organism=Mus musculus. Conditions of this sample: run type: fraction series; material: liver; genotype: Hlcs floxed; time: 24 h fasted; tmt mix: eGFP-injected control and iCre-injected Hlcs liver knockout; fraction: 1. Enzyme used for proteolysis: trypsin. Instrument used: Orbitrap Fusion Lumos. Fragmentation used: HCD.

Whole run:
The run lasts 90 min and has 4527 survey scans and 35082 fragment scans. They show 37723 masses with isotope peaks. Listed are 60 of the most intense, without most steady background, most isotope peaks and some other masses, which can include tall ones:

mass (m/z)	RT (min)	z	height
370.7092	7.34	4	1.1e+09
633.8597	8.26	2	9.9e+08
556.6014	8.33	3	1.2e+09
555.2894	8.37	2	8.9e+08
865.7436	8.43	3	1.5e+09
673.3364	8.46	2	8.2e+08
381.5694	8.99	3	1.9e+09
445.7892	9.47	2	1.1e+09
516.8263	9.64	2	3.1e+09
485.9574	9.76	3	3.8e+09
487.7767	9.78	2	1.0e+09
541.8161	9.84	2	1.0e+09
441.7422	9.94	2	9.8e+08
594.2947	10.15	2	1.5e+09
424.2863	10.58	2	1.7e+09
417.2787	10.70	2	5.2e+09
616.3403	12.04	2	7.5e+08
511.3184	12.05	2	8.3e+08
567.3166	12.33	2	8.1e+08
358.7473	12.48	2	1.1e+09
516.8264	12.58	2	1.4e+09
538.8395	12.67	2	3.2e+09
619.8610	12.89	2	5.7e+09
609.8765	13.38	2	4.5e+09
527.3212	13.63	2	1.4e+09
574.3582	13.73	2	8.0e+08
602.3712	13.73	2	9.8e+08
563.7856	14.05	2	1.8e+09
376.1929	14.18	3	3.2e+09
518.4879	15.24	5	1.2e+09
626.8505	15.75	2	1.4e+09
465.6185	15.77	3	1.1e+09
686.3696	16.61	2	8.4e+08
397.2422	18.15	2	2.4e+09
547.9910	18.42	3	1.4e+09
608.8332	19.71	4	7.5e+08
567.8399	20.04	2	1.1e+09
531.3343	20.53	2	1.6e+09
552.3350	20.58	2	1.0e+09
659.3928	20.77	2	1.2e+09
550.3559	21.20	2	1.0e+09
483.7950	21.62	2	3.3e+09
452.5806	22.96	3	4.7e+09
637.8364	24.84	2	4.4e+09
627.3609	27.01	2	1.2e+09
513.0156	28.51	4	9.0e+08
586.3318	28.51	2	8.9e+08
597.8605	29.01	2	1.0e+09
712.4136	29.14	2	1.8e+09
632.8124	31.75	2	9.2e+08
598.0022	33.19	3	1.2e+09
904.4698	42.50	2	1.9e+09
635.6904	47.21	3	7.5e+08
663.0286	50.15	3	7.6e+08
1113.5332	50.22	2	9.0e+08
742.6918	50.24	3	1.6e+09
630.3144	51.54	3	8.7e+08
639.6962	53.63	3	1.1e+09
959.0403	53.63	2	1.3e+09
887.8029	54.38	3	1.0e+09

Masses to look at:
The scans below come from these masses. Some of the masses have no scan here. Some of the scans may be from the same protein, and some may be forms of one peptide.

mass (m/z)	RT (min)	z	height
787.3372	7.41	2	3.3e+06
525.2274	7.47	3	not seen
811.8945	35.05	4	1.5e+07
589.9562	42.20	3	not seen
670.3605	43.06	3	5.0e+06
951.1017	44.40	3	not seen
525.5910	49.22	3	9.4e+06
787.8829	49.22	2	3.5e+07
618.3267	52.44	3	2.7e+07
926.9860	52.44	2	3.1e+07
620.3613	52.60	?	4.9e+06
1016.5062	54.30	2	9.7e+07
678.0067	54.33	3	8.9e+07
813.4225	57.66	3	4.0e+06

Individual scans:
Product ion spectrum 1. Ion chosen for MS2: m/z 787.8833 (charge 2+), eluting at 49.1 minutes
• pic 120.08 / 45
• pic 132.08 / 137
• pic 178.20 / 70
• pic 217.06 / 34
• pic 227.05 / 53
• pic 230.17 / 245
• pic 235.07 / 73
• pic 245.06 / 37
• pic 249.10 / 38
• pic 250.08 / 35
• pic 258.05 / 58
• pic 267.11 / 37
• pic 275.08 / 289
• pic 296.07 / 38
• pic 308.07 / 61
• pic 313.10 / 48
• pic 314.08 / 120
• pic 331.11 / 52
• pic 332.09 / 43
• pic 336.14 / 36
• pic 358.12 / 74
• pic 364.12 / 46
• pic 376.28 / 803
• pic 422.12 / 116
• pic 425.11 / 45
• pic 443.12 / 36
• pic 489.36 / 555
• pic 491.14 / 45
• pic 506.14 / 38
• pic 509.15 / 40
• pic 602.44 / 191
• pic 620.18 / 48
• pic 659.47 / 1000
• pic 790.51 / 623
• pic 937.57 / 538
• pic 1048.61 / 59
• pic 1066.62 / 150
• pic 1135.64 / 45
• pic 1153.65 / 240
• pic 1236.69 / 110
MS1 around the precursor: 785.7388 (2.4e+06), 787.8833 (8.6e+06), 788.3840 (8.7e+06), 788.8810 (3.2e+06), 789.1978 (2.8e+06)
Peak annotations: 120.08 = F immonium; 217.06 = int(M[+15.9949]S-H2O); 230.17 = whole tag; 235.07 = int(M[+15.9949]S); 258.05 = b_2-NH3; 275.08 = b_2; 308.07 = int(C[+57.0215]M[+15.9949]); 336.14 = int(FMG); 358.12 = b_3-CH4SO; 364.12 = int(M[+15.9949]SE); 376.28 = y_1; 422.12 = b_3; 489.36 = y_2; 491.14 = b_4-H2O; 509.15 = b_4; 602.44 = y_3; 620.18 = b_5-H2O; 659.47 = y_4; 790.51 = y_5; 937.57 = y_6; 1048.61 = y_7-H2O; 1066.62 = y_7; 1135.64 = y_8-H2O; 1153.65 = y_8; 1236.69 = y_9-CH4SO
Possible sequences:
1. NC[+57.0215]M[+15.9949]SEFMGLIK[+229.1629]: 99%
Protein: Homogentisate 1,2-dioxygenase (Hgd, O09173)

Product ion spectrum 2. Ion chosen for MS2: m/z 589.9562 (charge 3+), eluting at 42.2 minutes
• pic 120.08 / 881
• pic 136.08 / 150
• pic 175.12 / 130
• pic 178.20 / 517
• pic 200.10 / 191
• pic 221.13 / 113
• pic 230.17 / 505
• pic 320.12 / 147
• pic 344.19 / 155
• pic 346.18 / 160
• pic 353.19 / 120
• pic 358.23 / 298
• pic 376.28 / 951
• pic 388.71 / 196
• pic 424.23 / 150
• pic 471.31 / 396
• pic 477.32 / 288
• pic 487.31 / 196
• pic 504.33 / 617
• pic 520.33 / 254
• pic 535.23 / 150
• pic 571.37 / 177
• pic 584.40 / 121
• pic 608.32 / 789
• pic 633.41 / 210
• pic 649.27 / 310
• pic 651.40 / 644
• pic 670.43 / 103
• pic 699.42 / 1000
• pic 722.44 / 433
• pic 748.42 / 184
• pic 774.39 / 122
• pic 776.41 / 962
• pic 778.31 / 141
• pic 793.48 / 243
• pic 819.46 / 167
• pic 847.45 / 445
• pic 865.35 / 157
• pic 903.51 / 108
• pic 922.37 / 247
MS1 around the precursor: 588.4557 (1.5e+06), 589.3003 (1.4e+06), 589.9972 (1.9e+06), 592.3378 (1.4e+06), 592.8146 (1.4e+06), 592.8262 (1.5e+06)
Peak annotations: 120.08 = F immonium; 175.12 = y_1; 230.17 = whole tag; 320.12 = int(DFG); 358.23 = b_1; 471.31 = b_2; 535.23 = y_4; 584.40 = b_3; 649.27 = y_5; 699.42 = b_4; 778.31 = y_6; 865.35 = y_7; 903.51 = b_6; 922.37 = y_8
Possible sequences:
1. [+229.1629]-QLLDFGSENAC[+57.0215]ER: 99%
Protein: [Pyruvate dehydrogenase (acetyl-transferring)] kinase isozyme 4, mitochondrial (Pdk4, O70571)

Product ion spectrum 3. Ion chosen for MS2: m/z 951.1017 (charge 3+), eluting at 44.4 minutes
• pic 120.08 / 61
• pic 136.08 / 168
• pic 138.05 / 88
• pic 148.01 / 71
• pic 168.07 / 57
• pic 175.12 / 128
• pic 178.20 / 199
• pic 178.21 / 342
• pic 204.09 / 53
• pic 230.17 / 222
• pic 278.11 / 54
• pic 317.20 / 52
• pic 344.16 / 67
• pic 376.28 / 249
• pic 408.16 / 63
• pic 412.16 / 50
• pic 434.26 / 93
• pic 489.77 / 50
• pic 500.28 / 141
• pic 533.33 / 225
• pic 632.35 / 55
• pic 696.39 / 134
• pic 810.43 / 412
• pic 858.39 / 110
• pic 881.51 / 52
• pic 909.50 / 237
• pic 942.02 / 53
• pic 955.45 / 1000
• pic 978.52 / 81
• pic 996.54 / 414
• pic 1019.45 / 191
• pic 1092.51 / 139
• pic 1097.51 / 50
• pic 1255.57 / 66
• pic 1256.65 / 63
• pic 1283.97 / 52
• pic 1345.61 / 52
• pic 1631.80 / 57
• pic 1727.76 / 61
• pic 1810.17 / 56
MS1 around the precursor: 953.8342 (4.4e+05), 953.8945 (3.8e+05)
Peak annotations: 120.08 = F immonium; 136.08 = Y immonium; 175.12 = y_1; 230.17 = whole tag; 408.16 = int(PYM[+15.9949]); 434.26 = b_2; 500.28 = y_4-CH4SO; 533.33 = b_3; 696.39 = b_4; 810.43 = b_5; 858.39 = y_8-CH4SO; 881.51 = a_6; 909.50 = b_6; 955.45 = y_9-CH4SO; 978.52 = b_7-H2O; 996.54 = b_7; 1019.45 = y_9; 1092.51 = y_10-CH4SO; 1255.57 = y_11-CH4SO; 1256.65 = b_9; 1631.80 = b_12-CH4SO
Possible sequences:
1. [+229.1629]-GFVYNVSPYM[+15.9949]EYHPGGEDELM[+15.9949]R: 90%
Protein: Cytochrome b5 reductase 4 (Cyb5r4, Q3TDX8)

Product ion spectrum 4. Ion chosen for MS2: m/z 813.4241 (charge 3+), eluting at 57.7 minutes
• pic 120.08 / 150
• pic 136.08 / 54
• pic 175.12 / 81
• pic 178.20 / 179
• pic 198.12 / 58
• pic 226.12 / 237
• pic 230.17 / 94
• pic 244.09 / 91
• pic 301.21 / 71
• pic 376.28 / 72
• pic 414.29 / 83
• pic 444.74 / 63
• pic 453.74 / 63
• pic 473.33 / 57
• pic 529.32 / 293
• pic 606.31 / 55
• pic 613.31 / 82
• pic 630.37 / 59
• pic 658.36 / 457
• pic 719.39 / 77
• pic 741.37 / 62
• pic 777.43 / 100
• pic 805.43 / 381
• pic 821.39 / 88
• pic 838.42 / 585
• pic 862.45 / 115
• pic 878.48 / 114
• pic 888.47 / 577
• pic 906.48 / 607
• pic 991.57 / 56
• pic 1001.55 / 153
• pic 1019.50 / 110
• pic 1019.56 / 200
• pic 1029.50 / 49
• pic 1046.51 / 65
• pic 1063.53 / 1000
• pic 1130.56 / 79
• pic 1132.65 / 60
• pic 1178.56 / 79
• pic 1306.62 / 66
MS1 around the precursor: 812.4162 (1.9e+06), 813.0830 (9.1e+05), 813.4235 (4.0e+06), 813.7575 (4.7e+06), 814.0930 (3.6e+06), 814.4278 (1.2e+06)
Peak annotations: 120.08 = F immonium; 136.08 = Y immonium; 175.12 = y_1; 198.12 = int(PQ-CO); 226.12 = int(PQ); 230.17 = whole tag; 244.09 = int(QD); 301.21 = b_1; 414.29 = b_2; 529.32 = b_3; 613.31 = y_4; 630.37 = a_4; 658.36 = b_4; 741.37 = y_5; 777.43 = a_5; 805.43 = b_5; 821.39 = y_6-NH3; 838.42 = y_6; 878.48 = a_6; 888.47 = b_6-H2O; 906.48 = b_6; 991.57 = a_7; 1001.55 = b_7-H2O; 1019.56 = b_7; 1046.51 = y_8-NH3; 1063.53 = y_8; 1132.65 = b_8; 1178.56 = y_9; 1306.62 = y_10
Possible sequences:
1. [+229.1629]-ALDEFTIIQDPQPQYQFR: 99%
Protein: Complement C1r-A subcomponent (C1ra, Q8CG16) (or a close relative)

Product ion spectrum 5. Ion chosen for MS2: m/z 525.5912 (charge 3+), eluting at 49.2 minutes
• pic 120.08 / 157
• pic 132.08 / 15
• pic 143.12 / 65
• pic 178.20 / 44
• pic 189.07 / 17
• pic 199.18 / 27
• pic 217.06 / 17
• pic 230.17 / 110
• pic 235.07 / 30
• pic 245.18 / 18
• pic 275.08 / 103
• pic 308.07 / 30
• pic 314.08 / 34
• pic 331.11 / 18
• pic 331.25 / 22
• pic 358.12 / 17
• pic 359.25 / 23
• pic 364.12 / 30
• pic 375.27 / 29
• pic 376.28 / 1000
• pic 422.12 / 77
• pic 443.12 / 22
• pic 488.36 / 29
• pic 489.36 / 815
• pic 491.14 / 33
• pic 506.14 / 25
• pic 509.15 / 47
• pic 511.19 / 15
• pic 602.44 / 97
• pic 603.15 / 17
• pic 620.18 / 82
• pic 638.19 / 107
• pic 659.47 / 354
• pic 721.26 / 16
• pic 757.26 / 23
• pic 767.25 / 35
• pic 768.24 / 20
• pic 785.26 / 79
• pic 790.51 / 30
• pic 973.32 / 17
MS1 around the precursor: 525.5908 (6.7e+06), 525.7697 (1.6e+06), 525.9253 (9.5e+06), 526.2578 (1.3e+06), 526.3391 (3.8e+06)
Same neutral mass as scan 1, at another charge and at about the same time. Shared peaks include that scan's b_2, b_3, b_4, y_1, y_2, y_3, y_4 and y_5.
Peak annotations: 120.08 = F immonium; 189.07 = int(MG); 217.06 = int(M[+15.9949]S-H2O); 230.17 = whole tag; 235.07 = int(M[+15.9949]S); 245.18 = y_2^2+; 275.08 = b_2; 308.07 = int(C[+57.0215]M[+15.9949]); 358.12 = b_3-CH4SO; 359.25 = y_1-NH3; 364.12 = int(M[+15.9949]SE); 376.28 = y_1; 422.12 = b_3; 489.36 = y_2; 491.14 = b_4-H2O; 509.15 = b_4; 511.19 = int(M[+15.9949]SEF); 602.44 = y_3; 620.18 = b_5-H2O; 638.19 = b_5; 659.47 = y_4; 721.26 = b_6-CH4SO; 757.26 = a_6; 767.25 = b_6-H2O; 768.24 = b_6-NH3; 785.26 = b_6; 790.51 = y_5; 973.32 = b_8
Possible sequences:
1. NC[+57.0215]M[+15.9949]SEFMGLIK[+229.1629]: 99%
Protein: Homogentisate 1,2-dioxygenase (Hgd, O09173)

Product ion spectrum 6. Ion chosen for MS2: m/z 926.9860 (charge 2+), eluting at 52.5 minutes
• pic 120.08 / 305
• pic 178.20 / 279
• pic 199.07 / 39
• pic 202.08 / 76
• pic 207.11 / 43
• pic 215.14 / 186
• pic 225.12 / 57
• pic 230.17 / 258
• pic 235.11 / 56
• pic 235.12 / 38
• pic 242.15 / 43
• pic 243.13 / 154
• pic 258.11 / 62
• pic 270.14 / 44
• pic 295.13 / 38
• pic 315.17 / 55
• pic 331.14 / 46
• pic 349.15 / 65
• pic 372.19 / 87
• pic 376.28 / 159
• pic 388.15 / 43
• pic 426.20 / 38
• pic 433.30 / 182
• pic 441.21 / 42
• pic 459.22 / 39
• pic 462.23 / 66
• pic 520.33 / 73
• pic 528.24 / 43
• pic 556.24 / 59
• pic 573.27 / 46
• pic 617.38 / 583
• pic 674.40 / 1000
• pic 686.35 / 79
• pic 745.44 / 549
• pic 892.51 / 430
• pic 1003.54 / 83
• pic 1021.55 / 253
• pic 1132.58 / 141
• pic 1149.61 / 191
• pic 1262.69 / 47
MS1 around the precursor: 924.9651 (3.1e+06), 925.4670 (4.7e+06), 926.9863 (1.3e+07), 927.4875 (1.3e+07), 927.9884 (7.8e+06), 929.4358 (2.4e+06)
Peak annotations: 120.08 = F immonium; 202.08 = int(SN); 207.11 = int(FS-CO); 215.14 = a_2; 225.12 = b_2-H2O; 230.17 = whole tag; 235.11 = int(FS); 242.15 = int(LQ); 243.13 = b_2; 258.11 = int(QE); 315.17 = int(SNL); 331.14 = int(FSN-H2O); 349.15 = int(FSN); 372.19 = b_3-H2O; 376.28 = y_1; 433.30 = y_2; 459.22 = b_4-H2O; 462.23 = int(LFSN); 520.33 = y_3; 573.27 = b_5-H2O; 617.38 = y_4; 674.40 = y_5; 686.35 = b_6-H2O; 745.44 = y_6; 892.51 = y_7; 1003.54 = y_8-H2O; 1021.55 = y_8; 1132.58 = y_9-NH3; 1149.61 = y_9; 1262.69 = y_10
Possible sequences:
1. ELFSNLQEFAGPSGK[+229.1629]: 99%
Protein: Methyltransferase hypoxia inducible domain containing 1 (Methig1, Q76I26)

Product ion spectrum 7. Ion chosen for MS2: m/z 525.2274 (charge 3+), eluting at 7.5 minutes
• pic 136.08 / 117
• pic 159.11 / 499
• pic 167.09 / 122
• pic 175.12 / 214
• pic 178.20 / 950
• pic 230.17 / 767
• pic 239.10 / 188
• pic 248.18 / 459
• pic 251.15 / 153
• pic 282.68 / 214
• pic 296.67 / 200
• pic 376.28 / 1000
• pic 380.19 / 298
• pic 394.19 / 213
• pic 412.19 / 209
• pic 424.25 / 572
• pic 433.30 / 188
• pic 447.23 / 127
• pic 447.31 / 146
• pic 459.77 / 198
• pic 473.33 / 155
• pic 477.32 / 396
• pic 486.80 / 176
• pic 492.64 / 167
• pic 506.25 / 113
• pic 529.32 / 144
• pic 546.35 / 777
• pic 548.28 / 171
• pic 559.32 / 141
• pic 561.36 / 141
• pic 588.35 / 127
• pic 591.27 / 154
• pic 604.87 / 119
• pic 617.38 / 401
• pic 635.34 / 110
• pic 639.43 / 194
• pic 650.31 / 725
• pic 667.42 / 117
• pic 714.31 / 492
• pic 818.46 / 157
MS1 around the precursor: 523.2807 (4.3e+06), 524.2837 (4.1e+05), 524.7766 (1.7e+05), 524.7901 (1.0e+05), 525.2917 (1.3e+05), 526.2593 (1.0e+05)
Peak annotations: 175.12 = y_1; 230.17 = whole tag; 506.25 = b_2; 591.27 = y_5
Possible sequences:
1. [+229.1629]-EM[+15.9949]ESC[+57.0215]TSEAER: 90%
Protein: Proline dehydrogenase 1, mitochondrial (Prodh, Q9WU79)

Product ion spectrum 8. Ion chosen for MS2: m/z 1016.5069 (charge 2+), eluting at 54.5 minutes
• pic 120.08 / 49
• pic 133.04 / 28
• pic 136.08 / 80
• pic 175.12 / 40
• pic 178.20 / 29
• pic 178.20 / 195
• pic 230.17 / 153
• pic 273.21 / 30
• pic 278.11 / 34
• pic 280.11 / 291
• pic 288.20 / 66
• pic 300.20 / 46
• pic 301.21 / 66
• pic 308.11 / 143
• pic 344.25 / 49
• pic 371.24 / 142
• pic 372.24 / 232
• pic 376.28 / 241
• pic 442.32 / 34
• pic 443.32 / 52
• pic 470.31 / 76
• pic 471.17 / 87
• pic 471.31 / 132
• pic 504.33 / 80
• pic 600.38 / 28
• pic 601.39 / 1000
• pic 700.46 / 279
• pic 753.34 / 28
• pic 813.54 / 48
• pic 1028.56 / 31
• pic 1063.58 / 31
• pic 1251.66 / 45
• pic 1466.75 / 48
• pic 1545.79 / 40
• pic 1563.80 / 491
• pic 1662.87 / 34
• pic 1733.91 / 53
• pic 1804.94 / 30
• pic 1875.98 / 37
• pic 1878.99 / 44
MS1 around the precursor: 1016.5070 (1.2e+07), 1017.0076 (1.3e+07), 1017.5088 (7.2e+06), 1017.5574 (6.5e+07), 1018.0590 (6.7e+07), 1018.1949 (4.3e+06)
Peak annotations: 120.08 = F immonium; 133.04 = a_1; 136.08 = Y immonium; 230.17 = whole tag; 278.11 = int(YN); 280.11 = a_2; 308.11 = b_2; 376.28 = y_1; 471.17 = b_3; 504.33 = y_2; 601.39 = y_3; 700.46 = y_4; 813.54 = y_5
Possible sequences:
1. C[+57.0215]FYNSDGDFLIVPQK[+229.1629]: 99%
Protein: Homogentisate 1,2-dioxygenase (Hgd, O09173)

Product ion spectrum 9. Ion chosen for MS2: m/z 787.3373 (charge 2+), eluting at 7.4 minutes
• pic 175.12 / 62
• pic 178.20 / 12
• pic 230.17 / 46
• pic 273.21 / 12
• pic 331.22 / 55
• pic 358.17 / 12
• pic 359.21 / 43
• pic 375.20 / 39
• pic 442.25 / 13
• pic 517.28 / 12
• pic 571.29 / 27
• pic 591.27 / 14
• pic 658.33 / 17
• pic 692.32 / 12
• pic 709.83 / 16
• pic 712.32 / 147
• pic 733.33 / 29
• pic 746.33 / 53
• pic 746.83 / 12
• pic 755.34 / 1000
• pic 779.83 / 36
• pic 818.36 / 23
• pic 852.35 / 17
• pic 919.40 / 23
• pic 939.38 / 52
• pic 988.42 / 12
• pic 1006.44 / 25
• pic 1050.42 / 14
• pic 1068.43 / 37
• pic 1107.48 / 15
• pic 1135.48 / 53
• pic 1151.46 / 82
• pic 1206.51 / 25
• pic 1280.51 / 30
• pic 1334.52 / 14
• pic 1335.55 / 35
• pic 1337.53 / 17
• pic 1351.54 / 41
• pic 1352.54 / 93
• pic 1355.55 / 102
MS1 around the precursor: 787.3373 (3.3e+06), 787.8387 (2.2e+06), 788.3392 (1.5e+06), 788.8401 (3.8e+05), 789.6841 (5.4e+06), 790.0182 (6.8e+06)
Peak annotations: 175.12 = y_1; 230.17 = whole tag; 331.22 = a_1; 358.17 = y_3-NH3; 359.21 = b_1; 375.20 = y_3; 442.25 = b_2-CH4SO; 571.29 = b_3-CH4SO; 591.27 = y_5; 658.33 = b_4-CH4SO; 692.32 = y_6; 755.34 = parent-CH4SO^2+; 818.36 = b_5-CH4SO; 852.35 = y_7; 919.40 = b_6-CH4SO; 939.38 = y_8; 1006.44 = b_7-CH4SO; 1050.42 = y_9-H2O; 1068.43 = y_9; 1135.48 = b_8-CH4SO; 1151.46 = y_10-CH4SO; 1206.51 = b_9-CH4SO; 1335.55 = b_10-CH4SO
Possible sequences:
1. [+229.1629]-EM[+15.9949]ESC[+57.0215]TSEAER: 90%
Protein: Proline dehydrogenase 1, mitochondrial (Prodh, Q9WU79)

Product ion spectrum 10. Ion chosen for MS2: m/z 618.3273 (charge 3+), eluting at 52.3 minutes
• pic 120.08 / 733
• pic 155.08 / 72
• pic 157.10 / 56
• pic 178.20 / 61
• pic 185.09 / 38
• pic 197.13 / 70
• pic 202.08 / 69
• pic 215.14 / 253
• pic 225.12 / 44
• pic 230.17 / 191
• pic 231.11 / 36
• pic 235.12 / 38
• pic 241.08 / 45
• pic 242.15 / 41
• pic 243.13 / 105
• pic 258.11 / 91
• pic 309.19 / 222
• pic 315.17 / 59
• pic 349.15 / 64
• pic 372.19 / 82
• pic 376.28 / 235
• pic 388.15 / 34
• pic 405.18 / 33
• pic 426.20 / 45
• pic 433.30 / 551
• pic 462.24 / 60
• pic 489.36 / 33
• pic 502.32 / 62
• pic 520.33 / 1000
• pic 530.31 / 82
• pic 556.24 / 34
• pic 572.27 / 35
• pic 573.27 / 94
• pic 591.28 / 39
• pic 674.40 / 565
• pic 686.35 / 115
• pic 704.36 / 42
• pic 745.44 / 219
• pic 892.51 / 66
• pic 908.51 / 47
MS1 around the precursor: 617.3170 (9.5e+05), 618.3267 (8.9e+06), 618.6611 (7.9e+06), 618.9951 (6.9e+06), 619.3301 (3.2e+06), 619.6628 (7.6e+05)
Same neutral mass as scan 6, at another charge and at about the same time. Recurring here: that scan's b_2, y_1, y_2, y_3, y_5, y_6 and y_7.
Peak annotations: 120.08 = F immonium; 155.08 = int(GP); 157.10 = int(PS-CO); 185.09 = int(PS); 202.08 = int(SN); 215.14 = a_2; 225.12 = b_2-H2O; 230.17 = whole tag; 242.15 = int(LQ); 243.13 = b_2; 258.11 = int(QE); 309.19 = y_4^2+; 315.17 = int(SNL); 349.15 = int(FSN); 372.19 = b_3-H2O; 376.28 = y_1; 405.18 = int(QEF); 433.30 = y_2; 462.24 = int(LFSN); 502.32 = y_3-H2O; 520.33 = y_3; 573.27 = b_5-H2O; 591.28 = b_5; 674.40 = y_5; 686.35 = b_6-H2O; 704.36 = b_6; 745.44 = y_6; 892.51 = y_7
Possible sequences:
1. ELFSNLQEFAGPSGK[+229.1629]: 99%
Protein: Methyltransferase hypoxia inducible domain containing 1 (Methig1, Q76I26)

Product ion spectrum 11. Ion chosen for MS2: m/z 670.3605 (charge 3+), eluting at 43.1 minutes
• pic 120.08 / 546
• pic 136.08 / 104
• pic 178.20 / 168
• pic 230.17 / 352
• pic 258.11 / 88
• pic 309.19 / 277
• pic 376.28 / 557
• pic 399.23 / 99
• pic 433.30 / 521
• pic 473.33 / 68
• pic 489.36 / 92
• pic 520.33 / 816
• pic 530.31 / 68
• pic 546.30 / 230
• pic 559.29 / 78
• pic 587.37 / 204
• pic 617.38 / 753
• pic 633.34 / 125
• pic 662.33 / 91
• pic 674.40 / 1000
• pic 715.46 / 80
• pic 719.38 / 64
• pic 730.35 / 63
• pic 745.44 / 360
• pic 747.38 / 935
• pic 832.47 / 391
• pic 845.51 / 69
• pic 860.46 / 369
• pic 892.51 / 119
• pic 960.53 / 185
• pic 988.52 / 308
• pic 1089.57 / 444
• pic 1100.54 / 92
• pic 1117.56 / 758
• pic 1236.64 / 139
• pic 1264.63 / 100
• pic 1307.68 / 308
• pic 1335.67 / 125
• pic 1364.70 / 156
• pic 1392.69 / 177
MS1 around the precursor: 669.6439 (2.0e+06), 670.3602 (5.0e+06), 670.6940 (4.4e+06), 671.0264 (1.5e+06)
Relative to scan 10, this peptide measures about 156.10 Da heavier. The peaks in common include scan 10's y_1, y_2, y_3, y_4^2+, y_5, y_6 and y_7. Moved by the same mass: scan 10's b_2 to 399.23 (b_3 here), b_5 to 747.38 (b_6 here), b_6 to 860.46 (b_7 here).
Peak annotations: 120.08 = F immonium; 230.17 = whole tag; 258.11 = int(QE); 309.19 = y_4^2+; 376.28 = y_1; 399.23 = b_3; 433.30 = y_2; 520.33 = y_3; 546.30 = b_4; 559.29 = b_9^2+; 617.38 = y_4; 633.34 = b_5; 674.40 = y_5; 719.38 = a_6; 730.35 = b_6-NH3; 745.44 = y_6; 747.38 = b_6; 832.47 = a_7; 860.46 = b_7; 892.51 = y_7; 960.53 = a_8; 988.52 = b_8; 1089.57 = a_9; 1100.54 = b_9-NH3; 1117.56 = b_9; 1236.64 = a_10; 1264.63 = b_10; 1307.68 = a_11; 1335.67 = b_11; 1364.70 = a_12; 1392.69 = b_12
Possible sequences:
1. RELFSNLQEFAGPSGK[+229.1629]: 99%
Protein: Methyltransferase hypoxia inducible domain containing 1 (Methig1, Q76I26)

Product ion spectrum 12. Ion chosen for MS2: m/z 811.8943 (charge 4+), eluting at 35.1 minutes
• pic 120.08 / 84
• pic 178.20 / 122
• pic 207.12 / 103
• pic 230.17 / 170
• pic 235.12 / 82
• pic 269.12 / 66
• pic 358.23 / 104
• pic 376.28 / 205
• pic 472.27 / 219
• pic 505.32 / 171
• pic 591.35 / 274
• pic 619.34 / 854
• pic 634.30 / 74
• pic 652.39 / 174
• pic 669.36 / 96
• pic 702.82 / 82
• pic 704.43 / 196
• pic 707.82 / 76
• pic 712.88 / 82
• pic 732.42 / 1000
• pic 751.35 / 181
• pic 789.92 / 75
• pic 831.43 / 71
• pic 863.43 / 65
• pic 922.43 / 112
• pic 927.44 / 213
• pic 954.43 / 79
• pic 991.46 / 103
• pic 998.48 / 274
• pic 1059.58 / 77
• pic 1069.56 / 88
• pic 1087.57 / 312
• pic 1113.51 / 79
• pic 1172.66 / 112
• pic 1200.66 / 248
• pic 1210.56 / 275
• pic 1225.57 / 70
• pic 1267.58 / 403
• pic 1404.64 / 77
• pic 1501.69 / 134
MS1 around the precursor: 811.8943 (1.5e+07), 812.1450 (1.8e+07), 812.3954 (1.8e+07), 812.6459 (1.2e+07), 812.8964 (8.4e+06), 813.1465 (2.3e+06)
Peak annotations: 120.08 = F immonium; 207.12 = int(PH-CO); 230.17 = whole tag; 235.12 = int(PH); 269.12 = int(PGGG); 358.23 = b_1; 376.28 = y_1; 472.27 = b_3; 505.32 = y_2; 591.35 = a_4; 619.34 = b_4; 634.30 = y_9^2+; 652.39 = y_3; 669.36 = b_12^2+; 702.82 = y_10^2+; 704.43 = a_5; 712.88 = b_13^2+; 732.42 = b_5; 751.35 = y_11^2+; 863.43 = b_16-H2O^2+; 922.43 = y_15-CH4SO^2+; 927.44 = y_5; 954.43 = y_15^2+; 998.48 = y_6; 1059.58 = a_10; 1069.56 = b_10-H2O; 1087.57 = b_10; 1113.51 = y_7; 1172.66 = a_11; 1200.66 = b_11; 1210.56 = y_8; 1267.58 = y_9; 1404.64 = y_10; 1501.69 = y_11
Possible sequences:
1. [+229.1629]-QGGFLPGGGSLHSAM[+15.9949]TPHGPDADC[+57.0215]FEK[+229.1629]: 99%
Protein: Homogentisate 1,2-dioxygenase (Hgd, O09173)

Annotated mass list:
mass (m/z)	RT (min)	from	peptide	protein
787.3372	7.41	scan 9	[+229.1629]-EM[+15.9949]ESC[+57.0215]TSEAER	Prodh
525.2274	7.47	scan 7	[+229.1629]-EM[+15.9949]ESC[+57.0215]TSEAER	Prodh
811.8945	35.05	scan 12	[+229.1629]-QGGFLPGGGSLHSAM[+15.9949]TPHGPDADC[+57.0215]FEK[+229.1629]	Hgd
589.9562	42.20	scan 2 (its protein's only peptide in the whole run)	[+229.1629]-QLLDFGSENAC[+57.0215]ER	Pdk4 (rests on one peptide)
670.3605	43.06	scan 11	RELFSNLQEFAGPSGK[+229.1629]	Methig1
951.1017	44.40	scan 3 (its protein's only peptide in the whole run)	[+229.1629]-GFVYNVSPYM[+15.9949]EYHPGGEDELM[+15.9949]R	Cyb5r4 (rests on one peptide)
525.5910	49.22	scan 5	NC[+57.0215]M[+15.9949]SEFMGLIK[+229.1629]	Hgd
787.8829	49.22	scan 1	NC[+57.0215]M[+15.9949]SEFMGLIK[+229.1629]	Hgd
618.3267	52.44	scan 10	ELFSNLQEFAGPSGK[+229.1629]	Methig1
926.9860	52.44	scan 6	ELFSNLQEFAGPSGK[+229.1629]	Methig1
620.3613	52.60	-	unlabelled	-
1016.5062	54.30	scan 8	C[+57.0215]FYNSDGDFLIVPQK[+229.1629]	Hgd
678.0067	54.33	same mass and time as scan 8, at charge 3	C[+57.0215]FYNSDGDFLIVPQK[+229.1629]	Hgd
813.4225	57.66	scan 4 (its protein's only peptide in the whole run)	[+229.1629]-ALDEFTIIQDPQPQYQFR	C1ra (or a close relative) (rests on one peptide)

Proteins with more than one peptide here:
- Scans 1, 5, 8 and 12: 3 peptides of Homogentisate 1,2-dioxygenase (Hgd, O09173). These scans cover residues 146-160, 337-347 and 354-380 of its 445 residues.
- Scans 6, 10 and 11: 2 peptides of Methyltransferase hypoxia inducible domain containing 1 (Methig1, Q76I26). These scans cover residues 56-71 of its 264 residues.